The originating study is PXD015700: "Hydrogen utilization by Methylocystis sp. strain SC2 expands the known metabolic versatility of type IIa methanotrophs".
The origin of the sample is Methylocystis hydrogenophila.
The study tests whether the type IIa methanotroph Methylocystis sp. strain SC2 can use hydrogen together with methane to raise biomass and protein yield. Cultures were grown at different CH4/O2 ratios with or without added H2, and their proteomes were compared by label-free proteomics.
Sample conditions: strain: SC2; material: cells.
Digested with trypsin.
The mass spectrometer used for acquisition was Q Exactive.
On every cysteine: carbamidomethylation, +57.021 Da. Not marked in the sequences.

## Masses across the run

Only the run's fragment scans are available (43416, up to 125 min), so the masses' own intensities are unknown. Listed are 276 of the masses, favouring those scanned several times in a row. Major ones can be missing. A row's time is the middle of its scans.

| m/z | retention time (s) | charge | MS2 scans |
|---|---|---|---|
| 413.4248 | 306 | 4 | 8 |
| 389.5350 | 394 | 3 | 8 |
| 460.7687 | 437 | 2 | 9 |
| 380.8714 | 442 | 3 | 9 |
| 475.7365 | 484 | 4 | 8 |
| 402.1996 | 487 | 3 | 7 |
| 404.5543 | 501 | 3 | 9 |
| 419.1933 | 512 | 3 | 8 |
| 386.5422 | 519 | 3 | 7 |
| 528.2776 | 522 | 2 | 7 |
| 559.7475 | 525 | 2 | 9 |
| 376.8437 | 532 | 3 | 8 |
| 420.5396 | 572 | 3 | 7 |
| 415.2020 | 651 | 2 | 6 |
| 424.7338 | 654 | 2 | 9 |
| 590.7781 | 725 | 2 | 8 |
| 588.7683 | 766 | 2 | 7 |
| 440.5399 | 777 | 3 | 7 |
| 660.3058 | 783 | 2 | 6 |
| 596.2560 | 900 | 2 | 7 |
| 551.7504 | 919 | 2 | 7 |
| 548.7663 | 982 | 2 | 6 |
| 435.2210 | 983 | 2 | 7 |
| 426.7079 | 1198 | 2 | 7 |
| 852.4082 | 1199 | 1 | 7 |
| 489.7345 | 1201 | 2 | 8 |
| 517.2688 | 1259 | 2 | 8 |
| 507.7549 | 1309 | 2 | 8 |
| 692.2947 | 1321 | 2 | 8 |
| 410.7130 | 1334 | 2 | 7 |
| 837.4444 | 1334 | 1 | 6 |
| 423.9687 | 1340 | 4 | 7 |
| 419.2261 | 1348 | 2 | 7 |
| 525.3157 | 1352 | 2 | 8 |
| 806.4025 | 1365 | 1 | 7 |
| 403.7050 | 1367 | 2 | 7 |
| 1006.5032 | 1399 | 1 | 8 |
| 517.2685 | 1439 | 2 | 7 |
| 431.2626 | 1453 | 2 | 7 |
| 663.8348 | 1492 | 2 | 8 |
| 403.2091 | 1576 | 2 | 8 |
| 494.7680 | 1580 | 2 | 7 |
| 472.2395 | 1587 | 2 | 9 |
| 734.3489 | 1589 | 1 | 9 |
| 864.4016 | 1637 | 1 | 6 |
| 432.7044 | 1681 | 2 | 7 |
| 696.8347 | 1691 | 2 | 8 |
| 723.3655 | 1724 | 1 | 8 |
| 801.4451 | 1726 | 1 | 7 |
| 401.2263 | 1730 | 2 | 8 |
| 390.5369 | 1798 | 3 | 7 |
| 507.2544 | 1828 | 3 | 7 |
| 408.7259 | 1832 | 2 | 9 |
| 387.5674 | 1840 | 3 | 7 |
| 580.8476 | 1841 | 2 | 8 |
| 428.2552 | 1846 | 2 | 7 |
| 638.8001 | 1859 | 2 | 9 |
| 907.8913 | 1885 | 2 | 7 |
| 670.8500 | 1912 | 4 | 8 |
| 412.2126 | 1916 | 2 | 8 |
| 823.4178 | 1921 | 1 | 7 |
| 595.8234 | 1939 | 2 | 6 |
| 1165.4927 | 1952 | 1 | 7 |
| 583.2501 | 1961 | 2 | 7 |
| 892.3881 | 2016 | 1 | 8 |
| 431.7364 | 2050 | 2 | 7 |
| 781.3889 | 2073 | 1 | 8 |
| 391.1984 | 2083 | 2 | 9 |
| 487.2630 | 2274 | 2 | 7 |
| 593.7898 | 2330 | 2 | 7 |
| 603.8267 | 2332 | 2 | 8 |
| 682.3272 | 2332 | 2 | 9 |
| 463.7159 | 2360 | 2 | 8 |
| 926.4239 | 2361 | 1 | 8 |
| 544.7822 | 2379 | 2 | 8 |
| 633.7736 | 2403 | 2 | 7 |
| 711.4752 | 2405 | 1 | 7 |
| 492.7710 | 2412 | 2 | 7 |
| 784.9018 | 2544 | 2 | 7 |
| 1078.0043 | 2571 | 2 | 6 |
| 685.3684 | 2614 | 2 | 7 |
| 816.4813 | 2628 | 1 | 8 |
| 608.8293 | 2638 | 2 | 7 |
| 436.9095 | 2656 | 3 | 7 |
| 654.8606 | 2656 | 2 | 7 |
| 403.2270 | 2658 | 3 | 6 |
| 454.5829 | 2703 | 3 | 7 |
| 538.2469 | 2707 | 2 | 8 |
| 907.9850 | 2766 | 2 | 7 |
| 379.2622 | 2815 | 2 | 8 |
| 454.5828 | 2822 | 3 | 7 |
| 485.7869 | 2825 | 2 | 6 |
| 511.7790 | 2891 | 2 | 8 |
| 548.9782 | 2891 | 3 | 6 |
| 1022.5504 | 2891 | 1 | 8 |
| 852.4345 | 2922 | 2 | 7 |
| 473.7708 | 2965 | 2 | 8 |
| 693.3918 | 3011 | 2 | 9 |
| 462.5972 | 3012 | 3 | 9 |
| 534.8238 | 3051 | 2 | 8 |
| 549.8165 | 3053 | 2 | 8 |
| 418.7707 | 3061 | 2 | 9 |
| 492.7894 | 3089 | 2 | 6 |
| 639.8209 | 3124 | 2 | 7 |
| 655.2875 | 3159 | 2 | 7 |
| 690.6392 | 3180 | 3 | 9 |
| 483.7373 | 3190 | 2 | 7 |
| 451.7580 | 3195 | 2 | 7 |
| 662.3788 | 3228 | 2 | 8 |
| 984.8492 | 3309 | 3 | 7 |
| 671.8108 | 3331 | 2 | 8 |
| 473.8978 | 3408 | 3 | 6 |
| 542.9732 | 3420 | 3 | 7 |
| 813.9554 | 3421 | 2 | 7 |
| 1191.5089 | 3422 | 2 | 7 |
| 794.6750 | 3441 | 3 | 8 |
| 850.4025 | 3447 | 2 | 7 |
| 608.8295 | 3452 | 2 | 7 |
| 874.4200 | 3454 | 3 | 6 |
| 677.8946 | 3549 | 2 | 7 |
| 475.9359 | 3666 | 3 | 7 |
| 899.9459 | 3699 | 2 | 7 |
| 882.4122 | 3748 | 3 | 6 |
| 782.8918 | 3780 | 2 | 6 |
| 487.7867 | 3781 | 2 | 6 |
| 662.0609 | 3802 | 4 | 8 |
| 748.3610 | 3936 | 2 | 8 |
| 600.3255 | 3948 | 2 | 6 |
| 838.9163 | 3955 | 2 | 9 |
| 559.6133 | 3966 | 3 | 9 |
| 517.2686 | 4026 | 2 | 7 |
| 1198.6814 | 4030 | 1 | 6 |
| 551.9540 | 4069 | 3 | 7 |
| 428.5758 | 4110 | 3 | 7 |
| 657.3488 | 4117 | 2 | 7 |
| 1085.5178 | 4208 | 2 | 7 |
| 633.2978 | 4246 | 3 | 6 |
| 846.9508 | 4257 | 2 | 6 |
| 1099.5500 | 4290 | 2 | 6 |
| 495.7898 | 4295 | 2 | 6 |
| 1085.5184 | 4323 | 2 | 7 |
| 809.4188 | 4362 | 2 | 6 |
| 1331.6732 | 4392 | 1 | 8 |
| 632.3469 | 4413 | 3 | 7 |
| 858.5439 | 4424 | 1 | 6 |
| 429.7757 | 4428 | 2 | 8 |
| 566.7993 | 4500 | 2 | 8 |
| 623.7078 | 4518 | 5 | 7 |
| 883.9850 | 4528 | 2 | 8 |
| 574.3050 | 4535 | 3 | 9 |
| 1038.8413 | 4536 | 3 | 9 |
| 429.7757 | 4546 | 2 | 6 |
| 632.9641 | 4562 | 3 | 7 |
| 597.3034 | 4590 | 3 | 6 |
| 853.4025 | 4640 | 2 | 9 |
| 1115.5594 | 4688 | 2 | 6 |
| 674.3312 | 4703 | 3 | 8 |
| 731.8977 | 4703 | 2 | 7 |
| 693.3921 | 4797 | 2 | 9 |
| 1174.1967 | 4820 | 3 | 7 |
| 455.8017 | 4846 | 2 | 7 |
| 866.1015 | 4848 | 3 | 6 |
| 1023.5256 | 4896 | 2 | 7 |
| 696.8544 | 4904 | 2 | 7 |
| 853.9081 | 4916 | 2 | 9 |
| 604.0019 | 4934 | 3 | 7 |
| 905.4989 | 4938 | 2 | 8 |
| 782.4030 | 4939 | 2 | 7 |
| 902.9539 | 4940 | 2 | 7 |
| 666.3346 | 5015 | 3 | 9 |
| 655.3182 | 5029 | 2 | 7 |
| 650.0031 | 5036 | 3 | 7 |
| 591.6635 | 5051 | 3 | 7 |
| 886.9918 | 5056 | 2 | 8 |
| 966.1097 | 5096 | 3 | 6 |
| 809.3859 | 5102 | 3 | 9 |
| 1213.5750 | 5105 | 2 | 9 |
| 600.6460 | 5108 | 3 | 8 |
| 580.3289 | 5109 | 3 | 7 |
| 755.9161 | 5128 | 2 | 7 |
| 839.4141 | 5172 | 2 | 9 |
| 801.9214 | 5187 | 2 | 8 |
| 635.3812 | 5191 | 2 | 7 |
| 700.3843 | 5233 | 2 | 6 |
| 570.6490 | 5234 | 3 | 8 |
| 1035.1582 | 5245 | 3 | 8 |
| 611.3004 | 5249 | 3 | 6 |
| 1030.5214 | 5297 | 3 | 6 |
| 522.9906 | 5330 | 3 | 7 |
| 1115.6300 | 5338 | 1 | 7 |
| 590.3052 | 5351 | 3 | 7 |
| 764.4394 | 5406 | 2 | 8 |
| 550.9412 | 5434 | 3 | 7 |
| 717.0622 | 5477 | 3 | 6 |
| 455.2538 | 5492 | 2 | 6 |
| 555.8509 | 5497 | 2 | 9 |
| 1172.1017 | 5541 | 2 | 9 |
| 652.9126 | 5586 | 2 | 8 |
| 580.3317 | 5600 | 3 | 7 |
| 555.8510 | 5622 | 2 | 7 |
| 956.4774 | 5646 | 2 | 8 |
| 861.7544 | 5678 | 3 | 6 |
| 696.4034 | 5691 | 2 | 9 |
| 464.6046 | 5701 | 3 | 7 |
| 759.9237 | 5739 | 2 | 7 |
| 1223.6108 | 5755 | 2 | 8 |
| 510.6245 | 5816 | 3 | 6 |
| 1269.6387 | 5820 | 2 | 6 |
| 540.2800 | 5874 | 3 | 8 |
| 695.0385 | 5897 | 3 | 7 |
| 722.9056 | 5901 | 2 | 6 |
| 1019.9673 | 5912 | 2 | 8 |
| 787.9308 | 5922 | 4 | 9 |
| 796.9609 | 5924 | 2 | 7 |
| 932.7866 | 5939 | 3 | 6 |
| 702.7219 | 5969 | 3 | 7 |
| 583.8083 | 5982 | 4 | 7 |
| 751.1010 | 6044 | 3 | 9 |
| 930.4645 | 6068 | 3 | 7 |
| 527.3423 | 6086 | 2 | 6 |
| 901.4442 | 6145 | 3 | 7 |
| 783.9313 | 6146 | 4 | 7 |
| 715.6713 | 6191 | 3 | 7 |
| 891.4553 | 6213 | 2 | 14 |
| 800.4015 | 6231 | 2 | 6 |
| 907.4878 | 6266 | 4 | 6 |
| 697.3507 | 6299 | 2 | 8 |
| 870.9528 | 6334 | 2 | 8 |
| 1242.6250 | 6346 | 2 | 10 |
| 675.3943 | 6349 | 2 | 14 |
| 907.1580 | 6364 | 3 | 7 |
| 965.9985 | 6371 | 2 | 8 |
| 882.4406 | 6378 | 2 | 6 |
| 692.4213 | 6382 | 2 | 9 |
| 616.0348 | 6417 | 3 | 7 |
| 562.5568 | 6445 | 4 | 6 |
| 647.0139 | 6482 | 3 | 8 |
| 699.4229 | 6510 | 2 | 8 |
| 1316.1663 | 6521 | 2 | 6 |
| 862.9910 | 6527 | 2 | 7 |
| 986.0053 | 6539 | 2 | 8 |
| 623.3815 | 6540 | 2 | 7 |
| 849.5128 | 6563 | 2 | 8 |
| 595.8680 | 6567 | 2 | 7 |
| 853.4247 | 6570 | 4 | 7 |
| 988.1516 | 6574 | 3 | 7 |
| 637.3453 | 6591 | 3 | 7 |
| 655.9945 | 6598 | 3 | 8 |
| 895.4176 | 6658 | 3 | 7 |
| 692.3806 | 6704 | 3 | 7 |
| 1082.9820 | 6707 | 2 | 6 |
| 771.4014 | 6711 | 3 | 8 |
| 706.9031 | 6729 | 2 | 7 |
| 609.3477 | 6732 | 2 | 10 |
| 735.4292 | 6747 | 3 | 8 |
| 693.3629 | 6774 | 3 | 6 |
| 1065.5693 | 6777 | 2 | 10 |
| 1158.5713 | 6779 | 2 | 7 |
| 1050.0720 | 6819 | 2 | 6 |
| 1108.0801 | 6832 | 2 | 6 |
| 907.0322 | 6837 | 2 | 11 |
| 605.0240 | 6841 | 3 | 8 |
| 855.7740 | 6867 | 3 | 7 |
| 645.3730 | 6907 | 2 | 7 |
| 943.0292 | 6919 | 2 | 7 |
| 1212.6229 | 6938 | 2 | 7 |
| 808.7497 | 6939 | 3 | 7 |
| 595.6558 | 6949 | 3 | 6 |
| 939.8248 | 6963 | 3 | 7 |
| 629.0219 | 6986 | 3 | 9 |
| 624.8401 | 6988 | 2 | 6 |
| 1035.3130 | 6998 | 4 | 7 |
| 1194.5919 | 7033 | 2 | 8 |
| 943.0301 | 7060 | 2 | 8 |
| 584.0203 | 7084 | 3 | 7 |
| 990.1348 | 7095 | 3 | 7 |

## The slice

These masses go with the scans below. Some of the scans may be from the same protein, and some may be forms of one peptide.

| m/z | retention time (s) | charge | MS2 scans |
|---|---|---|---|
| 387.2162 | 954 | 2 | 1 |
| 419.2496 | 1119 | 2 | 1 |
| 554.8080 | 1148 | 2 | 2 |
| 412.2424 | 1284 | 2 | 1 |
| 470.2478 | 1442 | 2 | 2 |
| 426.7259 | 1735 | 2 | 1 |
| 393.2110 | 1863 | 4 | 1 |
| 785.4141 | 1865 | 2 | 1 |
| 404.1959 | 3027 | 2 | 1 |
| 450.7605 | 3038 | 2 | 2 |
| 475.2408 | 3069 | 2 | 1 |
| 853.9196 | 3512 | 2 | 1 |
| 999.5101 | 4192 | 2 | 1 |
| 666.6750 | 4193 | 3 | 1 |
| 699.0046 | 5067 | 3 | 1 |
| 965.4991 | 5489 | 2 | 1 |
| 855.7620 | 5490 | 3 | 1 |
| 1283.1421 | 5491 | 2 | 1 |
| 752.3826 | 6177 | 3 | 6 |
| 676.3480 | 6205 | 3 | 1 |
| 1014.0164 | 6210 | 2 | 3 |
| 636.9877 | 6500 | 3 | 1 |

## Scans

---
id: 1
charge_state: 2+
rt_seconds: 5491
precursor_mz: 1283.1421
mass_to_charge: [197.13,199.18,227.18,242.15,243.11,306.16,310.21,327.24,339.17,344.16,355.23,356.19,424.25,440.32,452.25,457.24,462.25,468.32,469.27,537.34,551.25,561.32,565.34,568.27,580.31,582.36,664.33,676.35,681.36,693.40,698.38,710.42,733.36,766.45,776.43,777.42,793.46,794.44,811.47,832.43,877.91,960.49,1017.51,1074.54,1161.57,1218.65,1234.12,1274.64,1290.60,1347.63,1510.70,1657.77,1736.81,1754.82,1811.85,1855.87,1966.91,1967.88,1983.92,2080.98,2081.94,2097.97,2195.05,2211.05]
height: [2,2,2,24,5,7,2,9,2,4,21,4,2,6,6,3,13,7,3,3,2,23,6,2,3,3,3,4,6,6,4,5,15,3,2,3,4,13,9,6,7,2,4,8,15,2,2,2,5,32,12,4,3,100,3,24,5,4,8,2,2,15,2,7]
Matched peaks: [(306.16, "y2 +MR"), (462.25, "y4 +GV"), (561.32, "y5 +V"), (676.35, "y6 +D"), (733.36, "y7 +G"), (832.43, "y8 +V"), (960.49, "y9 +Q"), (1017.51, "y10 +G"), (1074.54, "y11 +G"), (1161.57, "y12 +S"), (1290.60, "y13 +E"), (1347.63, "y14 +G"), (1510.70, "y15 +Y"), (1657.77, "y16 +F"), (1754.82, "y17 +P"), (877.91, "y17(2+)"), (1855.87, "y18 +T"), (1983.92, "y19 +Q"), (2097.97, "y20 +N"), (2211.05, "y21 +L"), (242.15, "b3 +GAL"), (355.23, "b4 +I"), (468.32, "b5 +L"), (582.36, "b6 +N"), (710.42, "b7 +Q"), (811.47, "b8 +T"), (1218.65, "b11 +PFY"), (1736.81, "y17-H2O"), (1966.91, "y19-NH3"), (565.34, "b6-NH3"), (693.40, "b7-NH3"), (793.46, "b8-H2O"), (794.44, "b8-NH3"), (327.24, "a4"), (440.32, "a5"), (1274.64, "p-NH3(2+)"), (199.18, "internal LI-CO"), (227.18, "internal LI"), (243.11, "internal NQ"), (344.16, "internal NQT"), (356.19, "internal LNQ"), (457.24, "internal LNQT")]
Rank 1: GALILNQTPFYGESGGQVGDVGVMR (high)

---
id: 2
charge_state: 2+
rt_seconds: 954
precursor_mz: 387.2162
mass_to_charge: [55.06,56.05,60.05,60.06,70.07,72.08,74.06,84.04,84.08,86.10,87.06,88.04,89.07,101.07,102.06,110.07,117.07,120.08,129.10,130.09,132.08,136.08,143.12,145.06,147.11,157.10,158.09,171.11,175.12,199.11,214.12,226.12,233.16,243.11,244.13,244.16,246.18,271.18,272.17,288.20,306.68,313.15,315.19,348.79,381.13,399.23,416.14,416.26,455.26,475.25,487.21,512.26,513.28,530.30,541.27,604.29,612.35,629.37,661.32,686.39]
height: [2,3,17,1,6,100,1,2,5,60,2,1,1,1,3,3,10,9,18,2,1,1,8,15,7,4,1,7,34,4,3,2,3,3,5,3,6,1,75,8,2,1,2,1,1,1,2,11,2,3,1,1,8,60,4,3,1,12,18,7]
Matched peaks: [(175.12, "y1 +R"), (288.20, "y2 +I"), (416.26, "y3 +Q"), (530.30, "y4 +N"), (629.37, "y5 +V"), (315.19, "y5(2+)"), (686.39, "y6 +G"), (145.06, "b2 +SG"), (244.13, "b3 +V"), (158.09, "y1-NH3"), (271.18, "y2-NH3"), (399.23, "y3-NH3"), (513.28, "y4-NH3"), (612.35, "y5-NH3"), (306.68, "y5-NH3(2+)"), (226.12, "b3-H2O"), (60.05, "a1"), (117.07, "a2"), (129.10, "internal GV-CO"), (157.10, "internal GV"), (214.12, "internal VN"), (243.11, "internal NQ"), (455.26, "internal VNQI"), (72.08, "imm(V)"), (84.04, "imm(Q-NH3)"), (86.10, "imm(L/I)"), (87.06, "imm(N)"), (101.07, "imm(Q)")]
Rank 1: SGVNQIR (high)

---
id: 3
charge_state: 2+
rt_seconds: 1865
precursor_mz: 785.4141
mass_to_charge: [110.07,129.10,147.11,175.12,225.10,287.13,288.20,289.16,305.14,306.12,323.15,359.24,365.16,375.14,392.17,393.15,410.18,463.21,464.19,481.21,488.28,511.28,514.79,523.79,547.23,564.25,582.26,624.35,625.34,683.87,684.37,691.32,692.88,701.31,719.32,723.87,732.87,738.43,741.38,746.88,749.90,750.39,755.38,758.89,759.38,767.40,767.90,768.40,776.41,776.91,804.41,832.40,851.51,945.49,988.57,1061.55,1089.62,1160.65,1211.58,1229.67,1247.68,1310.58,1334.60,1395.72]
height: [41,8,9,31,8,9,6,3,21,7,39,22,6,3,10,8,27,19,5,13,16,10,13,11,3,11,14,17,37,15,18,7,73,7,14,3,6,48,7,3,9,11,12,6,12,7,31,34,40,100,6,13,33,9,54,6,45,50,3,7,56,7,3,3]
Matched peaks: [(175.12, "y1 +R"), (288.20, "y2 +L"), (359.24, "y3 +A"), (488.28, "y4 +E"), (625.34, "y5 +H"), (738.43, "y6 +L"), (851.51, "y7 +I"), (988.57, "y8 +H"), (1089.62, "y9 +T"), (1160.65, "y10 +A"), (1247.68, "y11 +S"), (624.35, "y11(2+)"), (692.88, "y12(2+) +H"), (749.90, "y13(2+) +N"), (323.15, "b3 +ANH"), (410.18, "b4 +S"), (481.21, "b5 +A"), (582.26, "b6 +T"), (719.32, "b7 +H"), (832.40, "b8 +I"), (945.49, "b9 +L"), (1211.58, "b11 +HE"), (1395.72, "b13 +AL"), (1229.67, "y11-H2O"), (683.87, "y12-H2O(2+)"), (741.38, "y13-NH3(2+)"), (305.14, "b3-H2O"), (306.12, "b3-NH3"), (392.17, "b4-H2O"), (393.15, "b4-NH3"), (463.21, "b5-H2O"), (464.19, "b5-NH3"), (564.25, "b6-H2O"), (701.31, "b7-H2O"), (691.32, "a7"), (804.41, "a8"), (776.41, "p-H2O(2+)"), (776.91, "p-NH3(2+)"), (225.10, "internal HS"), (110.07, "imm(H)"), (684.37, "y12-H2O(2+) 13C"), (750.39, "y13(2+) 13C")]
Rank 1: ANHSATHILHEALR (high)

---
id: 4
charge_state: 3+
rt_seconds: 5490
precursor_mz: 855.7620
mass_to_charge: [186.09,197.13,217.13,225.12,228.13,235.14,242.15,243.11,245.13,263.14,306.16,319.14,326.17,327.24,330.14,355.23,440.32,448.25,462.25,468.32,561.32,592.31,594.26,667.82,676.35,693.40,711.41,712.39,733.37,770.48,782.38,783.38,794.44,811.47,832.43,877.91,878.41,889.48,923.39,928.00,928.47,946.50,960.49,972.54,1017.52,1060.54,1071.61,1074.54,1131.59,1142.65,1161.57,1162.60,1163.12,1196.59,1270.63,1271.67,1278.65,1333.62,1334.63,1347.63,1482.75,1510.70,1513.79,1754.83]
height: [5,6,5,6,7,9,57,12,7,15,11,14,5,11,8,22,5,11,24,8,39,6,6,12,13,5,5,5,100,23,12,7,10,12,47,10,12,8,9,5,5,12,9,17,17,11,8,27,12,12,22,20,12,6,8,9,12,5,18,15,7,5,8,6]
The same neutral mass as scan 1, at another charge and at about the same time. The peaks in common include that scan's y9, y10, y11, y12, y14, y15, y17 and y17(2+).
Matched peaks: [(306.16, "y2 +MR"), (462.25, "y4 +GV"), (561.32, "y5 +V"), (676.35, "y6 +D"), (733.37, "y7 +G"), (832.43, "y8 +V"), (960.49, "y9 +Q"), (1017.52, "y10 +G"), (1074.54, "y11 +G"), (1161.57, "y12 +S"), (1347.63, "y14 +GE"), (1510.70, "y15 +Y"), (1754.83, "y17 +PF"), (877.91, "y17(2+)"), (242.15, "b3 +GAL"), (355.23, "b4 +I"), (468.32, "b5 +L"), (811.47, "b8 +NQT"), (693.40, "b7-NH3"), (794.44, "b8-NH3"), (327.24, "a4"), (440.32, "a5"), (186.09, "internal GQ"), (217.13, "internal PF-CO"), (228.13, "internal LN"), (243.11, "internal NQ"), (245.13, "internal PF"), (330.14, "internal SGGQ"), (594.26, "internal PFYGE"), (878.41, "y17(2+) 13C")]
Rank 1: GALILNQTPFYGESGGQVGDVGVMR (high)
Likely co-fragmented peptide: LQAGEVLLEVNQEAVSDPADVLKK [z=3] - b7 711.41, y7 770.48, y9 972.54, y10 1071.61, y11 1142.65, y14 1513.79

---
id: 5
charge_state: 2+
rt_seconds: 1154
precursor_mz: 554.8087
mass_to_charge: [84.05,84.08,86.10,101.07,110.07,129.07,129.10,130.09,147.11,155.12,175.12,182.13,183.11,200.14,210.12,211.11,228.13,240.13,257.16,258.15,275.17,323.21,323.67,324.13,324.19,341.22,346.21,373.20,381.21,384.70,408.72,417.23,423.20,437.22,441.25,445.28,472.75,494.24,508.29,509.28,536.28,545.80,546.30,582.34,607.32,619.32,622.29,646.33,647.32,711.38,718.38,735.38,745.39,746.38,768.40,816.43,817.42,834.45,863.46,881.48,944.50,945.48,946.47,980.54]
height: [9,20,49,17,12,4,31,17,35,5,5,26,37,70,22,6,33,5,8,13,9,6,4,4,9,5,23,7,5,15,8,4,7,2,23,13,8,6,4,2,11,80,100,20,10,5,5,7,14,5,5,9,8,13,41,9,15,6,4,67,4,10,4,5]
Matched peaks: -
Rank 1: no reliable match

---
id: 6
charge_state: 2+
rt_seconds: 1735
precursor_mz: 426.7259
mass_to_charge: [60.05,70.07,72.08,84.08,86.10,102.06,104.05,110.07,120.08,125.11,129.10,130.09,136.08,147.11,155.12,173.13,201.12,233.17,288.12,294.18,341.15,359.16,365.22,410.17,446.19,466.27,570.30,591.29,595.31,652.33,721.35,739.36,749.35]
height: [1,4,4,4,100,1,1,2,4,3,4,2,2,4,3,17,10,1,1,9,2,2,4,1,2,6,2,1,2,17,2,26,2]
Matched peaks: [(147.11, "y1 +K"), (294.18, "y2 +F"), (365.22, "y3 +A"), (466.27, "y4 +T"), (595.31, "y5 +E"), (652.33, "y6 +G"), (739.36, "y7 +S"), (201.12, "b2 +LS"), (129.10, "y1-H2O"), (130.09, "y1-NH3"), (721.35, "y7-H2O"), (173.13, "a2"), (288.12, "internal GET"), (359.16, "internal GETA"), (60.05, "imm(S)"), (84.08, "imm(K-NH3)"), (86.10, "imm(L/I)"), (102.06, "imm(E)"), (120.08, "imm(F)")]
Rank 1: LSGETAFK (high)

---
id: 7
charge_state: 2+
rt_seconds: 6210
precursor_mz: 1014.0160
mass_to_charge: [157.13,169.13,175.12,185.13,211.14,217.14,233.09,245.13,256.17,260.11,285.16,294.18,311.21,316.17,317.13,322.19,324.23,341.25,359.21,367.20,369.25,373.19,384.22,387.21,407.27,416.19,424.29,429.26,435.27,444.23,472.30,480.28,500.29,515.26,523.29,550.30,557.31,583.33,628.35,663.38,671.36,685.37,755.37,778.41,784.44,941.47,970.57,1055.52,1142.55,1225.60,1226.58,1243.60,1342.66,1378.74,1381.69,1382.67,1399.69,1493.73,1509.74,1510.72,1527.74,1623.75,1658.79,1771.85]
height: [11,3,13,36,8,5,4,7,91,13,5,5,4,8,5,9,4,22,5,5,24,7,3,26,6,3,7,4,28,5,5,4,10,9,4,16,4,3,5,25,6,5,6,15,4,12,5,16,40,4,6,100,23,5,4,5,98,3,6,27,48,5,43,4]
Matched peaks: [(175.12, "y1 +R"), (322.19, "y2 +F"), (435.27, "y3 +L"), (550.30, "y4 +D"), (663.38, "y5 +I"), (778.41, "y6 +D"), (941.47, "y7 +Y"), (1055.52, "y8 +N"), (1142.55, "y9 +S"), (1243.60, "y10 +T"), (1342.66, "y11 +V"), (1399.69, "y12 +G"), (1527.74, "y13 +Q"), (1658.79, "y14 +M"), (185.13, "b2 +IA"), (256.17, "b3 +A"), (369.25, "b4 +L"), (500.29, "b5 +M"), (628.35, "b6 +Q"), (685.37, "b7 +G"), (784.44, "b8 +V"), (1381.69, "y12-H2O"), (1509.74, "y13-H2O"), (1510.72, "y13-NH3"), (755.37, "y13-H2O(2+)"), (157.13, "a2"), (341.25, "a4"), (472.30, "a5"), (217.14, "internal LM-CO"), (245.13, "internal LM"), (260.11, "internal MQ"), (285.16, "internal QGV"), (316.17, "internal ALM"), (317.13, "internal MQG"), (373.19, "internal LMQ"), (387.21, "internal AALM"), (416.19, "internal MQGV"), (444.23, "internal ALMQ")]
Rank 1: IAALMQGVTSNYDIDLFR (high)

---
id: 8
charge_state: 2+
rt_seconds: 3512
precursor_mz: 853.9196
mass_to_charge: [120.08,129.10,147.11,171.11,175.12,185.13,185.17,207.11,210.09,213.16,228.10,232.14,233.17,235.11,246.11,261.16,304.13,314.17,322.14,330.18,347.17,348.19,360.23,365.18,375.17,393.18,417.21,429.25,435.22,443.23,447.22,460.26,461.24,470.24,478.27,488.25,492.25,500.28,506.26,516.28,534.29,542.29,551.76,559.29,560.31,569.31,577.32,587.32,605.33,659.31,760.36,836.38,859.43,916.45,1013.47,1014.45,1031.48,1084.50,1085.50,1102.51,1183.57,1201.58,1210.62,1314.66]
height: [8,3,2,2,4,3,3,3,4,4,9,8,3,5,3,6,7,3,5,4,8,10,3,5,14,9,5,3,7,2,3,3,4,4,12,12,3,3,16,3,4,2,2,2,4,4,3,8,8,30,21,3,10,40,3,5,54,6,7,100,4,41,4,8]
Matched peaks: [(175.12, "y1 +R"), (232.14, "y2 +G"), (659.31, "y6"), (760.36, "y7 +T"), (859.43, "y8 +V"), (916.45, "y9 +G"), (1031.48, "y10 +D"), (1102.51, "y11 +A"), (551.76, "y11(2+)"), (1201.58, "y12 +V"), (1314.66, "y13 +L"), (246.11, "b3 +ASS"), (393.18, "b4 +F"), (506.26, "b5 +L"), (605.33, "b6 +V"), (1013.47, "y10-H2O"), (1014.45, "y10-NH3"), (1084.50, "y11-H2O"), (1183.57, "y12-H2O"), (228.10, "b3-H2O"), (375.17, "b4-H2O"), (488.25, "b5-H2O"), (587.32, "b6-H2O"), (365.18, "a4"), (478.27, "a5"), (171.11, "internal VA"), (185.17, "internal LV-CO"), (207.11, "internal SF-CO"), (213.16, "internal LV"), (233.17, "internal FL-CO"), (235.11, "internal SF"), (261.16, "internal FL"), (304.13, "internal SSF-H2O"), (322.14, "internal SSF"), (330.18, "internal SFL-H2O"), (348.19, "internal SFL"), (360.23, "internal FLV"), (435.22, "internal SSFL"), (120.08, "imm(F)"), (1085.50, "y11-H2O 13C")]
Rank 1: ASSFLVADGVTPSNEGR (high)

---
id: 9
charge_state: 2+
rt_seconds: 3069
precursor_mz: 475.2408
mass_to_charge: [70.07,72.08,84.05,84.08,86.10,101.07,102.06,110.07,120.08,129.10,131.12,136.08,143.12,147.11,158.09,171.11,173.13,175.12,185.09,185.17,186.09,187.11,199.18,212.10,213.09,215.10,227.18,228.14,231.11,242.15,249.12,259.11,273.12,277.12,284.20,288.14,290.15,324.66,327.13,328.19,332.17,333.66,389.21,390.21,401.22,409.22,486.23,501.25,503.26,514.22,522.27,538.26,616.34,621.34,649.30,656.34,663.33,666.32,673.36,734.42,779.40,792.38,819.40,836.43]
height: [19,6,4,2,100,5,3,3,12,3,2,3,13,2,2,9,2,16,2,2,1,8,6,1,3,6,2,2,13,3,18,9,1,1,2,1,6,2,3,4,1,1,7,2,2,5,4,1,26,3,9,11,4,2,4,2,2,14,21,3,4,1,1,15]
Matched peaks: [(175.12, "y1 +R"), (290.15, "y2 +D"), (389.21, "y3 +V"), (503.26, "y4 +N"), (616.34, "y5 +L"), (673.36, "y6 +G"), (277.12, "b2 +EF"), (158.09, "y1-NH3"), (273.12, "y2-NH3"), (486.23, "y4-NH3"), (656.34, "y6-NH3"), (259.11, "b2-H2O"), (102.06, "a1"), (249.12, "a2"), (187.11, "internal VD-CO"), (215.10, "internal VD"), (228.14, "internal LN"), (72.08, "imm(V)"), (84.05, "imm(E-H2O)"), (86.10, "imm(L/I)"), (120.08, "imm(F)")]
Rank 1: EFGLNVDR (high)
Likely co-fragmented peptide: LGLQESFR [z=2] - b2 171.11, b3 284.20, y3 409.22, y4 538.26, y5 666.32, y6 779.40, y7 836.43

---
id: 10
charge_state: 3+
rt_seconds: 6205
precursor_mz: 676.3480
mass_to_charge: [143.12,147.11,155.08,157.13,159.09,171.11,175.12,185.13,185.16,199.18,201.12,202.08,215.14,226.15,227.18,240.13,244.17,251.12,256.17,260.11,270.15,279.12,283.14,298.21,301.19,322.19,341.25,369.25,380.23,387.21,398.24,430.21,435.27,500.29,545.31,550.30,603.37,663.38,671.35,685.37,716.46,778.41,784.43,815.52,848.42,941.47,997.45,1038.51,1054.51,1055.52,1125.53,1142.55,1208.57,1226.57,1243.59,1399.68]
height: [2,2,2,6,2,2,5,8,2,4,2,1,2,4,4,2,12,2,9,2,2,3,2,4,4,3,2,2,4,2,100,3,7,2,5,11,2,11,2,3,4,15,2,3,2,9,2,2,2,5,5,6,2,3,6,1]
Same neutral mass as scan 7, in a different charge state and at about the same time. The peaks in common include scan 7's y4, y5, y6, y7, y8, y9, y10 and y12.
Matched peaks: [(175.12, "y1 +R"), (322.19, "y2 +F"), (435.27, "y3 +L"), (550.30, "y4 +D"), (663.38, "y5 +I"), (778.41, "y6 +D"), (941.47, "y7 +Y"), (1055.52, "y8 +N"), (1142.55, "y9 +S"), (1243.59, "y10 +T"), (1399.68, "y12 +GV"), (185.13, "b2 +IA"), (256.17, "b3 +A"), (369.25, "b4 +L"), (500.29, "b5 +M"), (685.37, "b7 +QG"), (784.43, "b8 +V"), (1125.53, "y9-NH3"), (1226.57, "y10-NH3"), (157.13, "a2"), (341.25, "a4"), (387.21, "internal AALM"), (430.21, "internal LMQG")]
Rank 1: IAALMQGVTSNYDIDLFR (high)

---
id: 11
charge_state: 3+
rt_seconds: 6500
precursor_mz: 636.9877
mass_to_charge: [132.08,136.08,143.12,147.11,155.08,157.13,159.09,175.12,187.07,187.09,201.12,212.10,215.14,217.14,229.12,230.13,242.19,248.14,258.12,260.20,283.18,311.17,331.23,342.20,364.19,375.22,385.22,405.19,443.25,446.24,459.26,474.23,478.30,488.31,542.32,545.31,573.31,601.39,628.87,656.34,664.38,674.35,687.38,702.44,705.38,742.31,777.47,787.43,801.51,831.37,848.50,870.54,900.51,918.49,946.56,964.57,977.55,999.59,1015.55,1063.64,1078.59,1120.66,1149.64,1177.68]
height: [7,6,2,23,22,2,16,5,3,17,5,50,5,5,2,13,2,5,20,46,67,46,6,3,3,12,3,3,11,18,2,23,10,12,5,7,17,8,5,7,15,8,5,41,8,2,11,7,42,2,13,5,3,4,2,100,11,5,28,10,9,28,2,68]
Matched peaks: [(147.11, "y1 +K"), (260.20, "y2 +L"), (331.23, "y3 +A"), (478.30, "y4 +F"), (664.38, "y5 +W"), (777.47, "y6 +L"), (848.50, "y7 +A"), (977.55, "y8 +E"), (1078.59, "y9 +T"), (1149.64, "y10 +A"), (258.12, "b2 +AW"), (831.37, "b9"), (242.19, "y2-H2O"), (742.31, "b8-H2O"), (230.13, "a2"), (405.19, "internal WFA"), (159.09, "imm(W)")]
Rank 1: AWAGSGETATEALWFALK (high)

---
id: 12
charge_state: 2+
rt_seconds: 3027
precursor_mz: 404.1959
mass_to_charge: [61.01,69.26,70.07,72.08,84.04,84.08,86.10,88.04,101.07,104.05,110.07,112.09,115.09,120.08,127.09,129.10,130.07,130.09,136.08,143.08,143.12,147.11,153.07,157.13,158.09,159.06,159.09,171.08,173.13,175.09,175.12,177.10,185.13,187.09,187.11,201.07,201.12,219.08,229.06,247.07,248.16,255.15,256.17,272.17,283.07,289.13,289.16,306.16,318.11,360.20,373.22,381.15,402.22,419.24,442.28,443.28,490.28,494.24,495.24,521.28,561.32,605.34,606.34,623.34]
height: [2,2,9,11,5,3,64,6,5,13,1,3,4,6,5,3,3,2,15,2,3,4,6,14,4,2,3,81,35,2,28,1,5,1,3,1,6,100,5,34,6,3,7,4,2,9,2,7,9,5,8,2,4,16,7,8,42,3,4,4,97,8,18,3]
Matched peaks: [(175.12, "y1 +R"), (306.16, "y2 +M"), (419.24, "y3 +L"), (490.28, "y4 +A"), (561.32, "y5 +A"), (247.07, "b2 +DM"), (318.11, "b3 +A"), (158.09, "y1-NH3"), (289.13, "y2-NH3"), (402.22, "y3-NH3"), (229.06, "b2-H2O"), (88.04, "a1"), (219.08, "a2"), (115.09, "internal AA-CO"), (143.08, "internal AA"), (157.13, "internal AL-CO"), (185.13, "internal AL"), (256.17, "internal AAL"), (86.10, "imm(L/I)"), (104.05, "imm(M)"), (112.09, "imm(R-NH3)")]
Rank 1: DMAALMR (high)

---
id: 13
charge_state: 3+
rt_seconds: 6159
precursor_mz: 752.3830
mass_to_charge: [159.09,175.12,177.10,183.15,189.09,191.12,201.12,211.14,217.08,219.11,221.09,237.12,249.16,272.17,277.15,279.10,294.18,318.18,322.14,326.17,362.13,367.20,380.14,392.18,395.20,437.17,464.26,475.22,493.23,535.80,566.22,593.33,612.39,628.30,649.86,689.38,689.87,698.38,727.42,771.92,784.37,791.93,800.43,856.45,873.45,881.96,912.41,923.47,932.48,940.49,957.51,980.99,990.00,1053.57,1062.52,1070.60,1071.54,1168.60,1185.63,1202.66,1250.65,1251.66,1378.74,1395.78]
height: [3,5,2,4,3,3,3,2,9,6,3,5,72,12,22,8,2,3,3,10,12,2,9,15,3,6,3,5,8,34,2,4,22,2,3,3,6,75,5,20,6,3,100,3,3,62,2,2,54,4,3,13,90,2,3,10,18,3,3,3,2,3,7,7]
Matched peaks: [(175.12, "y1 +R"), (272.17, "y2 +P"), (612.39, "y5 +ALR"), (727.42, "y6 +D"), (957.51, "y8 +TE"), (1070.60, "y9 +L"), (535.80, "y9(2+)"), (1185.63, "y10 +D"), (649.86, "y11(2+) +L"), (698.38, "y12(2+) +P"), (771.92, "y13(2+) +F"), (800.43, "y14(2+) +G"), (881.96, "y15(2+) +Y"), (932.48, "y16(2+) +T"), (990.00, "y17(2+) +D"), (1071.54, "y18(2+) +Y"), (277.15, "b2 +LY"), (392.18, "b3 +D"), (493.23, "b4 +T"), (940.49, "y8-NH3"), (1053.57, "y9-NH3"), (1168.60, "y10-NH3"), (1378.74, "y12-NH3"), (689.38, "y12-H2O(2+)"), (689.87, "y12-NH3(2+)"), (873.45, "y15-NH3(2+)"), (923.47, "y16-H2O(2+)"), (980.99, "y17-H2O(2+)"), (1062.52, "y18-H2O(2+)"), (475.22, "b4-H2O"), (249.16, "a2"), (183.15, "internal PL-CO"), (189.09, "internal DT-CO"), (211.14, "internal PL"), (217.08, "internal DT"), (221.09, "internal YG"), (279.10, "internal YD"), (322.14, "internal TYG"), (326.17, "internal PLD"), (362.13, "internal YDT-H2O"), (380.14, "internal YDT"), (437.17, "internal DTYG")]
Rank 1: LYDTYGFPLDLTEDALRPR (high)

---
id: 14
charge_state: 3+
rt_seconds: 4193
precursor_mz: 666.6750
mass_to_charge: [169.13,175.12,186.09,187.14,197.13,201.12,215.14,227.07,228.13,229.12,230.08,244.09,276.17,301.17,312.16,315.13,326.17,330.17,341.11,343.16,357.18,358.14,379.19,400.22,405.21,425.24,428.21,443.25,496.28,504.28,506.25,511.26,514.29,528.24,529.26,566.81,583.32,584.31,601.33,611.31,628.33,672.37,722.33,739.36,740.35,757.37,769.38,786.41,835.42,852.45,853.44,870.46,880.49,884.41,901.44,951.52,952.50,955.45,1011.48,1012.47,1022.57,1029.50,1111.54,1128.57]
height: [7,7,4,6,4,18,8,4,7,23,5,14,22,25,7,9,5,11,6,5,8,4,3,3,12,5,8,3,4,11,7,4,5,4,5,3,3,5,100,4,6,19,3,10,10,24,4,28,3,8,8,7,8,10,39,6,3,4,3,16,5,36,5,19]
Matched peaks: [(175.12, "y1 +R"), (276.17, "y2 +T"), (405.21, "y3 +E"), (504.28, "y4 +V"), (601.33, "y5 +P"), (301.17, "y5(2+)"), (672.37, "y6 +A"), (786.41, "y7 +N"), (901.44, "y8 +D"), (1029.50, "y9 +Q"), (1128.57, "y10 +V"), (229.12, "b2 +VE"), (330.17, "b3 +T"), (443.25, "b4 +L"), (514.29, "b5 +A"), (628.33, "b6 +N"), (757.37, "b7 +E"), (870.46, "b8 +I"), (583.32, "y5-H2O"), (584.31, "y5-NH3"), (769.38, "y7-NH3"), (884.41, "y8-NH3"), (1011.48, "y9-H2O"), (1012.47, "y9-NH3"), (506.25, "y9-H2O(2+)"), (1111.54, "y10-NH3"), (312.16, "b3-H2O"), (425.24, "b4-H2O"), (496.28, "b5-H2O"), (611.31, "b6-NH3"), (739.36, "b7-H2O"), (740.35, "b7-NH3"), (852.45, "b8-H2O"), (853.44, "b8-NH3"), (951.52, "b9-H2O"), (952.50, "b9-NH3"), (201.12, "a2"), (169.13, "internal PV-CO"), (186.09, "internal AN"), (187.14, "internal TL-CO"), (197.13, "internal PV"), (215.14, "internal TL"), (228.13, "internal VQ"), (230.08, "internal DN"), (244.09, "internal NE"), (315.13, "internal ANE"), (326.17, "internal PVE"), (343.16, "internal VQD"), (357.18, "internal NEI"), (358.14, "internal QDN"), (428.21, "internal LANE")]
Rank 1: VETLANEIVQDNAPVETR (high)

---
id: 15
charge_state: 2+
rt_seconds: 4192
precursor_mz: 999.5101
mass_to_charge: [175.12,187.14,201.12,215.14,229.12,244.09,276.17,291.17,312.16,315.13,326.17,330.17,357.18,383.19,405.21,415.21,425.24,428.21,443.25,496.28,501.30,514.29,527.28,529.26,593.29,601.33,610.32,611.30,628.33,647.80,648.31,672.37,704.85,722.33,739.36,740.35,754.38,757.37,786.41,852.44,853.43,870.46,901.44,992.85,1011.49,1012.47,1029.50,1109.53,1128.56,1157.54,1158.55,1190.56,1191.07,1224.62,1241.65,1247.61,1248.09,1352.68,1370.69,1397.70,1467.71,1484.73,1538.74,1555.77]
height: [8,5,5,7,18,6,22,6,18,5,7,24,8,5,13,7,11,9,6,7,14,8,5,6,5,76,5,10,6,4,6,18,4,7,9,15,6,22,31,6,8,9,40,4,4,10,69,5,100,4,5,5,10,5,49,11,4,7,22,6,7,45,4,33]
The same neutral mass as scan 14, at another charge and at about the same time. Shared peaks include scan 14's y2, y3, y5, y6, y7, y8, y9 and y10.
Matched peaks: [(175.12, "y1 +R"), (276.17, "y2 +T"), (405.21, "y3 +E"), (601.33, "y5 +PV"), (672.37, "y6 +A"), (786.41, "y7 +N"), (901.44, "y8 +D"), (1029.50, "y9 +Q"), (1128.56, "y10 +V"), (1241.65, "y11 +I"), (1370.69, "y12 +E"), (1484.73, "y13 +N"), (1555.77, "y14 +A"), (229.12, "b2 +VE"), (330.17, "b3 +T"), (443.25, "b4 +L"), (514.29, "b5 +A"), (628.33, "b6 +N"), (757.37, "b7 +E"), (870.46, "b8 +I"), (1397.70, "b13"), (1011.49, "y9-H2O"), (1012.47, "y9-NH3"), (1224.62, "y11-NH3"), (1352.68, "y12-H2O"), (1467.71, "y13-NH3"), (1538.74, "y14-NH3"), (312.16, "b3-H2O"), (425.24, "b4-H2O"), (496.28, "b5-H2O"), (610.32, "b6-H2O"), (611.30, "b6-NH3"), (739.36, "b7-H2O"), (740.35, "b7-NH3"), (852.44, "b8-H2O"), (853.43, "b8-NH3"), (201.12, "a2"), (187.14, "internal TL-CO"), (215.14, "internal TL"), (244.09, "internal NE"), (315.13, "internal ANE"), (326.17, "internal PVE"), (357.18, "internal NEI"), (428.21, "internal LANE")]
Rank 1: VETLANEIVQDNAPVETR (high)

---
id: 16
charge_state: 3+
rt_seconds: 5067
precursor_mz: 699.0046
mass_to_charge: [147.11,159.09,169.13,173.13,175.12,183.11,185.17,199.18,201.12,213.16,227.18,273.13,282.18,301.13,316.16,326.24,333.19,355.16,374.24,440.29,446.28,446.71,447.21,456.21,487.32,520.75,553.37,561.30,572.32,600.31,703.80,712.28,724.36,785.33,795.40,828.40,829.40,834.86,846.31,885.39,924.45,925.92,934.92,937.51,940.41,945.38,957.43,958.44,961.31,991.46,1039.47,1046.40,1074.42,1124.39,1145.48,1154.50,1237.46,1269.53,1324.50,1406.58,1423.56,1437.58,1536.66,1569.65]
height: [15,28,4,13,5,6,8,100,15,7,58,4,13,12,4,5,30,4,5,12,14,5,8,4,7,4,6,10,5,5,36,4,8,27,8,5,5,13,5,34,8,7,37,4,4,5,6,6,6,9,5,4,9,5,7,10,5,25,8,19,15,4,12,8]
Matched peaks: [(147.11, "y1 +K"), (333.19, "y2 +W"), (446.28, "y3 +L"), (561.30, "y4 +D"), (724.36, "y5 +Y"), (795.40, "y6 +A"), (924.45, "y7 +E"), (1039.47, "y8 +D"), (1154.50, "y9 +D"), (1269.53, "y10 +D"), (1406.58, "y11 +H"), (703.80, "y11(2+)"), (1569.65, "y12 +Y"), (785.33, "y12(2+)"), (834.86, "y13(2+) +V"), (885.39, "y14(2+) +T"), (934.92, "y15(2+) +V"), (991.46, "y16(2+) +L"), (227.18, "b2 +LL"), (326.24, "b3 +V"), (316.16, "y2-NH3"), (925.92, "y15-H2O(2+)"), (199.18, "a2"), (173.13, "internal VT-CO"), (183.11, "internal VT-H2O"), (185.17, "internal LV-CO"), (201.12, "internal VT"), (213.16, "internal LV"), (273.13, "internal YH-CO"), (301.13, "internal YH"), (159.09, "imm(W)")]
Rank 1: LLVTVYHDDDEAYDLWK (high)

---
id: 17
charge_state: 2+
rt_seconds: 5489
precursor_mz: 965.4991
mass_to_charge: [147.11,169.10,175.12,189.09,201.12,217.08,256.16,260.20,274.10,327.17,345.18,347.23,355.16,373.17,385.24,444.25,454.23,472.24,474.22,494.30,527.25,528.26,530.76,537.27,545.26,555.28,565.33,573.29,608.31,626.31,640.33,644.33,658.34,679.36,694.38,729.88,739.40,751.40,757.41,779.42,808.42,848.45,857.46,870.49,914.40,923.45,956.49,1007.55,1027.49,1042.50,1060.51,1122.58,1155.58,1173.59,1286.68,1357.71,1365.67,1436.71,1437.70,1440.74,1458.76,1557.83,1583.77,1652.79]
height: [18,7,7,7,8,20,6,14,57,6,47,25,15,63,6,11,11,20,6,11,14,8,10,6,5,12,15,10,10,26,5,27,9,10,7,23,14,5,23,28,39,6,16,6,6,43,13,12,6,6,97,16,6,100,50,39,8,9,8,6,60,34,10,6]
Matched peaks: [(147.11, "y1 +K"), (260.20, "y2 +L"), (347.23, "y3 +S"), (494.30, "y4 +F"), (565.33, "y5 +A"), (694.38, "y6 +E"), (751.40, "y7 +G"), (808.42, "y8 +G"), (923.45, "y9 +D"), (1060.51, "y10 +H"), (530.76, "y10(2+)"), (1173.59, "y11 +I"), (1286.68, "y12 +I"), (1357.71, "y13 +A"), (679.36, "y13(2+)"), (1458.76, "y14 +T"), (729.88, "y14(2+)"), (1557.83, "y15 +V"), (779.42, "y15(2+)"), (857.46, "y17(2+) +GV"), (217.08, "b2 +SE"), (274.10, "b3 +G"), (373.17, "b4 +V"), (472.24, "b5 +V"), (573.29, "b6 +T"), (644.33, "b7 +A"), (757.41, "b8 +I"), (870.49, "b9 +I"), (1007.55, "b10 +H"), (1122.58, "b11 +D"), (1365.67, "b14 +GGE"), (1436.71, "b15 +A"), (1583.77, "b16 +F"), (1042.50, "y10-H2O"), (1155.58, "y11-H2O"), (1440.74, "y14-H2O"), (355.16, "b4-H2O"), (454.23, "b5-H2O"), (555.28, "b6-H2O"), (626.31, "b7-H2O"), (739.40, "b8-H2O"), (1652.79, "b17-H2O"), (189.09, "a2"), (345.18, "a4"), (956.49, "p-H2O(2+)"), (201.12, "internal VT"), (256.16, "internal GVV"), (385.24, "internal VTAI")]
Rank 1: SEGVVTAIIHDGGEAFSLK (high)

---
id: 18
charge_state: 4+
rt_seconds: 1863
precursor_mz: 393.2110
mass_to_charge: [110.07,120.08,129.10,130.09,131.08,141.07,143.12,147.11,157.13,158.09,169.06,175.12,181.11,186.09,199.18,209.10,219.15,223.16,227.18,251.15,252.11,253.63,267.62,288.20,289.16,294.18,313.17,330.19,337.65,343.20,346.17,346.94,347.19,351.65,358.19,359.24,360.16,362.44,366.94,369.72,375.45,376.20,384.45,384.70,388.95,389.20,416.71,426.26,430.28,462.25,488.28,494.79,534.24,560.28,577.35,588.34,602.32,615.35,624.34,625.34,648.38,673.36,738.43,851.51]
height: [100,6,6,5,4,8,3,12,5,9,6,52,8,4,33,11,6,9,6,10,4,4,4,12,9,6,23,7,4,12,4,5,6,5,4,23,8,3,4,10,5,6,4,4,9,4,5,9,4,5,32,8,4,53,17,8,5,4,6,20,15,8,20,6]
Same neutral mass as scan 3, in a different charge state and at about the same time. The peaks in common include that scan's y1, y2, y3, y4, y5, y6, y7 and y11(2+).
Matched peaks: [(175.12, "y1 +R"), (288.20, "y2 +L"), (359.24, "y3 +A"), (488.28, "y4 +E"), (625.34, "y5 +H"), (313.17, "y5(2+)"), (738.43, "y6 +L"), (369.72, "y6(2+)"), (851.51, "y7 +I"), (426.26, "y7(2+)"), (494.79, "y8(2+) +H"), (330.19, "y8(3+)"), (624.34, "y11(2+) +SAT"), (462.25, "y12(3+) +H"), (346.94, "y12(4+)"), (375.45, "y13(4+) +N"), (186.09, "b2 +AN"), (360.16, "b7(2+)"), (416.71, "b8(2+) +I"), (169.06, "b2-NH3"), (351.65, "b7-NH3(2+)"), (158.09, "a2"), (388.95, "p-NH3(4+)"), (199.18, "internal IL-CO"), (223.16, "internal HI-CO"), (227.18, "internal IL"), (251.15, "internal HI"), (252.11, "internal NH"), (110.07, "imm(H)"), (347.19, "y12(4+) 13C"), (389.20, "p-NH3(4+) 13C")]
Rank 1: ANHSATHILHEALR (high)

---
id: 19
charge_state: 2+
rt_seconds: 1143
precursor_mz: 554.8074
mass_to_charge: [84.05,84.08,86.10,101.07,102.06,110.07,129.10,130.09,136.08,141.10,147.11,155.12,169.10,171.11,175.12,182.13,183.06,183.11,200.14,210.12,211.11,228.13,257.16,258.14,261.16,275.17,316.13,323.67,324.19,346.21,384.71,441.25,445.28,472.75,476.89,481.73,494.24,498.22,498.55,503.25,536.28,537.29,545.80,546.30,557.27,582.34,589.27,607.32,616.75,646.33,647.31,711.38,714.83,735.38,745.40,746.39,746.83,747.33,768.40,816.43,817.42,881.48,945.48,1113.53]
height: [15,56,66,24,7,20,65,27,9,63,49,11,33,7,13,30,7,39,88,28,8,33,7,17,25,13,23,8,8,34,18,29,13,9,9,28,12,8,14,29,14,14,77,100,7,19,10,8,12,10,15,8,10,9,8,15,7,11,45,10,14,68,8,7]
Matched peaks: -
Rank 1: not identified

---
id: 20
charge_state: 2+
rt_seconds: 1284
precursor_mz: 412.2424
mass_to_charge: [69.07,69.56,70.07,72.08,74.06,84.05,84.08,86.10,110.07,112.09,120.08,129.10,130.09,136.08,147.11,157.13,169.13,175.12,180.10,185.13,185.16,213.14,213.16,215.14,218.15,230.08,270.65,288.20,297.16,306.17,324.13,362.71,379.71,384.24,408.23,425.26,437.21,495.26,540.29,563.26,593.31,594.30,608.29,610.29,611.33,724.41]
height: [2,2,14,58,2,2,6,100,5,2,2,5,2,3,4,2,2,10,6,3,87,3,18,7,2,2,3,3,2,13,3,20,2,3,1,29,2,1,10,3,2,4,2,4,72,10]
Matched peaks: [(175.12, "y1 +R"), (288.20, "y2 +L"), (425.26, "y3 +H"), (540.29, "y4 +D"), (270.65, "y4(2+)"), (611.33, "y5 +A"), (306.17, "y5(2+)"), (724.41, "y6 +I"), (362.71, "y6(2+)"), (213.16, "b2 +VI"), (408.23, "y3-NH3"), (593.31, "y5-H2O"), (594.30, "y5-NH3"), (297.16, "y5-H2O(2+)"), (185.16, "a2"), (324.13, "internal ADH"), (437.21, "internal IADH"), (72.08, "imm(V)"), (86.10, "imm(L/I)"), (110.07, "imm(H)"), (112.09, "imm(R-NH3)")]
Rank 1: VIADHLR (high)

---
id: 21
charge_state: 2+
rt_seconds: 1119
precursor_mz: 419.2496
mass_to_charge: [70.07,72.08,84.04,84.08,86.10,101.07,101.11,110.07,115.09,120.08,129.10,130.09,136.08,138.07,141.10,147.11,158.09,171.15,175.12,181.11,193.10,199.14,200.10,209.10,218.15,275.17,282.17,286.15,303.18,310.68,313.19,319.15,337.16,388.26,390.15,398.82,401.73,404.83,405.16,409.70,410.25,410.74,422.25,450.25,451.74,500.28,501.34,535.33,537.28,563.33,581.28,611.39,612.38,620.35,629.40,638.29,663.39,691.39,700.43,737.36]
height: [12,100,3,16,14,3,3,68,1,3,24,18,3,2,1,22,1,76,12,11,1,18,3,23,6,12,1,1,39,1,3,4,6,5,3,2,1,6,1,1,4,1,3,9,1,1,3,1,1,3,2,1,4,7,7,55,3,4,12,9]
Matched peaks: [(147.11, "y1 +K"), (218.15, "y2 +A"), (275.17, "y3 +G"), (388.26, "y4 +L"), (501.34, "y5 +L"), (629.40, "y6 +Q"), (700.43, "y7 +A"), (209.10, "b2 +HA"), (337.16, "b3 +Q"), (450.25, "b4 +L"), (563.33, "b5 +L"), (282.17, "b5(2+)"), (620.35, "b6 +G"), (310.68, "b6(2+)"), (691.39, "b7 +A"), (129.10, "y1-H2O"), (130.09, "y1-NH3"), (612.38, "y6-NH3"), (319.15, "b3-H2O"), (181.11, "a2"), (422.25, "a4"), (535.33, "a5"), (663.39, "a7"), (410.25, "p-H2O(2+)"), (410.74, "p-NH3(2+)"), (313.19, "internal AQL"), (84.04, "imm(Q-NH3)"), (84.08, "imm(K-NH3)"), (86.10, "imm(L/I)"), (101.07, "imm(Q)"), (101.11, "imm(K)"), (110.07, "imm(H)")]
Rank 1: HAQLLGAK (low); else HAQILGAK (very low)
Leucine and isoleucine cannot be told apart here.

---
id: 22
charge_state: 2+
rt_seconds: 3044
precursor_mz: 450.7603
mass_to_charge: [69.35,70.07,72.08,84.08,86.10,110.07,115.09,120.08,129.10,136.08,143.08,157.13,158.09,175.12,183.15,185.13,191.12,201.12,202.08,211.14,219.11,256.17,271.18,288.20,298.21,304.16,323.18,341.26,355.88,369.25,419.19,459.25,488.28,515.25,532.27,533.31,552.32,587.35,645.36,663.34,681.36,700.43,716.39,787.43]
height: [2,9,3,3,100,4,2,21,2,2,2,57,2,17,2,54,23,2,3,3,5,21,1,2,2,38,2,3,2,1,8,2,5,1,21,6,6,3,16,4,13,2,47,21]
Matched peaks: [(175.12, "y1 +R"), (304.16, "y2 +E"), (419.19, "y3 +D"), (532.27, "y4 +L"), (645.36, "y5 +L"), (323.18, "y5(2+)"), (716.39, "y6 +A"), (787.43, "y7 +A"), (185.13, "b2 +LA"), (256.17, "b3 +A"), (369.25, "b4 +L"), (158.09, "y1-NH3"), (515.25, "y4-NH3"), (157.13, "a2"), (341.26, "a4"), (115.09, "internal AA-CO"), (143.08, "internal AA"), (298.21, "internal ALL"), (86.10, "imm(L/I)")]
Rank 1: LAALLDER (high)

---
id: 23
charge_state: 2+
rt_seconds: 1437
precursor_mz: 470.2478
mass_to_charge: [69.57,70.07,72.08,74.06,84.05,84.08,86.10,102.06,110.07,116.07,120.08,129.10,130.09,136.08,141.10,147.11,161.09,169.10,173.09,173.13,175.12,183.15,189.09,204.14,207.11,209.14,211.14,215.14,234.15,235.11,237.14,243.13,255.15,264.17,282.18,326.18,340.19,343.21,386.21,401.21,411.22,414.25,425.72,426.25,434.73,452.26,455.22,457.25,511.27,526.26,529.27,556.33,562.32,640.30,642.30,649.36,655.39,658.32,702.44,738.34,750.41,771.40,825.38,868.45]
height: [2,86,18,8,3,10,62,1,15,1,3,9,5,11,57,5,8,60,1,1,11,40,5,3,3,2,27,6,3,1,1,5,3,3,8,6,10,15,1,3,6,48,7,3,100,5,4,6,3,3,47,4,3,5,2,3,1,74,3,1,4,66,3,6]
Matched peaks: -
Rank 1: unassigned

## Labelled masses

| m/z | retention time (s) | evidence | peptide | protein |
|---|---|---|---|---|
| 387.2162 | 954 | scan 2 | SGVNQIR | alaS |
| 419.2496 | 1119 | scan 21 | HAQLLGAK (I or L uncertain) | alaS |
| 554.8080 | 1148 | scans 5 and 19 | unassigned | - |
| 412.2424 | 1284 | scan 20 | VIADHLR | alaS |
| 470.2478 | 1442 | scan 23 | unassigned | - |
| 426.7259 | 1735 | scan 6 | LSGETAFK | alaS |
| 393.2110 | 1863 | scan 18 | ANHSATHILHEALR | alaS |
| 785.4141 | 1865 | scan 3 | ANHSATHILHEALR | alaS |
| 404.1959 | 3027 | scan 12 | DMAALMR | alaS |
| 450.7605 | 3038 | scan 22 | LAALLDER | alaS |
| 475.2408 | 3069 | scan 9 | EFGLNVDR | alaS |
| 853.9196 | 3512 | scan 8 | ASSFLVADGVTPSNEGR | alaS |
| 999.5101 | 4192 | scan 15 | VETLANEIVQDNAPVETR | alaS |
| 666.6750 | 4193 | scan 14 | VETLANEIVQDNAPVETR | alaS |
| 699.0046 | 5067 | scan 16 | LLVTVYHDDDEAYDLWK | alaS |
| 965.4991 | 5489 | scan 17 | SEGVVTAIIHDGGEAFSLK | alaS |
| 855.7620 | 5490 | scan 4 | GALILNQTPFYGESGGQVGDVGVMR | alaS |
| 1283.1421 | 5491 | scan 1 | GALILNQTPFYGESGGQVGDVGVMR | alaS |
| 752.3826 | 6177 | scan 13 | LYDTYGFPLDLTEDALRPR | alaS |
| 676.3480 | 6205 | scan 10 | IAALMQGVTSNYDIDLFR | alaS |
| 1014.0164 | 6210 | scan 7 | IAALMQGVTSNYDIDLFR | alaS |
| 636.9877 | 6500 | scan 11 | AWAGSGETATEALWFALK | a variant or close relative of alaS |

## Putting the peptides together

- Scans 1, 2, 3, 4, 6, 7, 8, 9, 10, 11, 12, 13, 14, 15, 16, 17, 18, 20, 21 and 22: 16 peptides of Alanine--tRNA ligase (alaS, A0A3G8M7W0, Methylocystis rosea) or of its close relatives.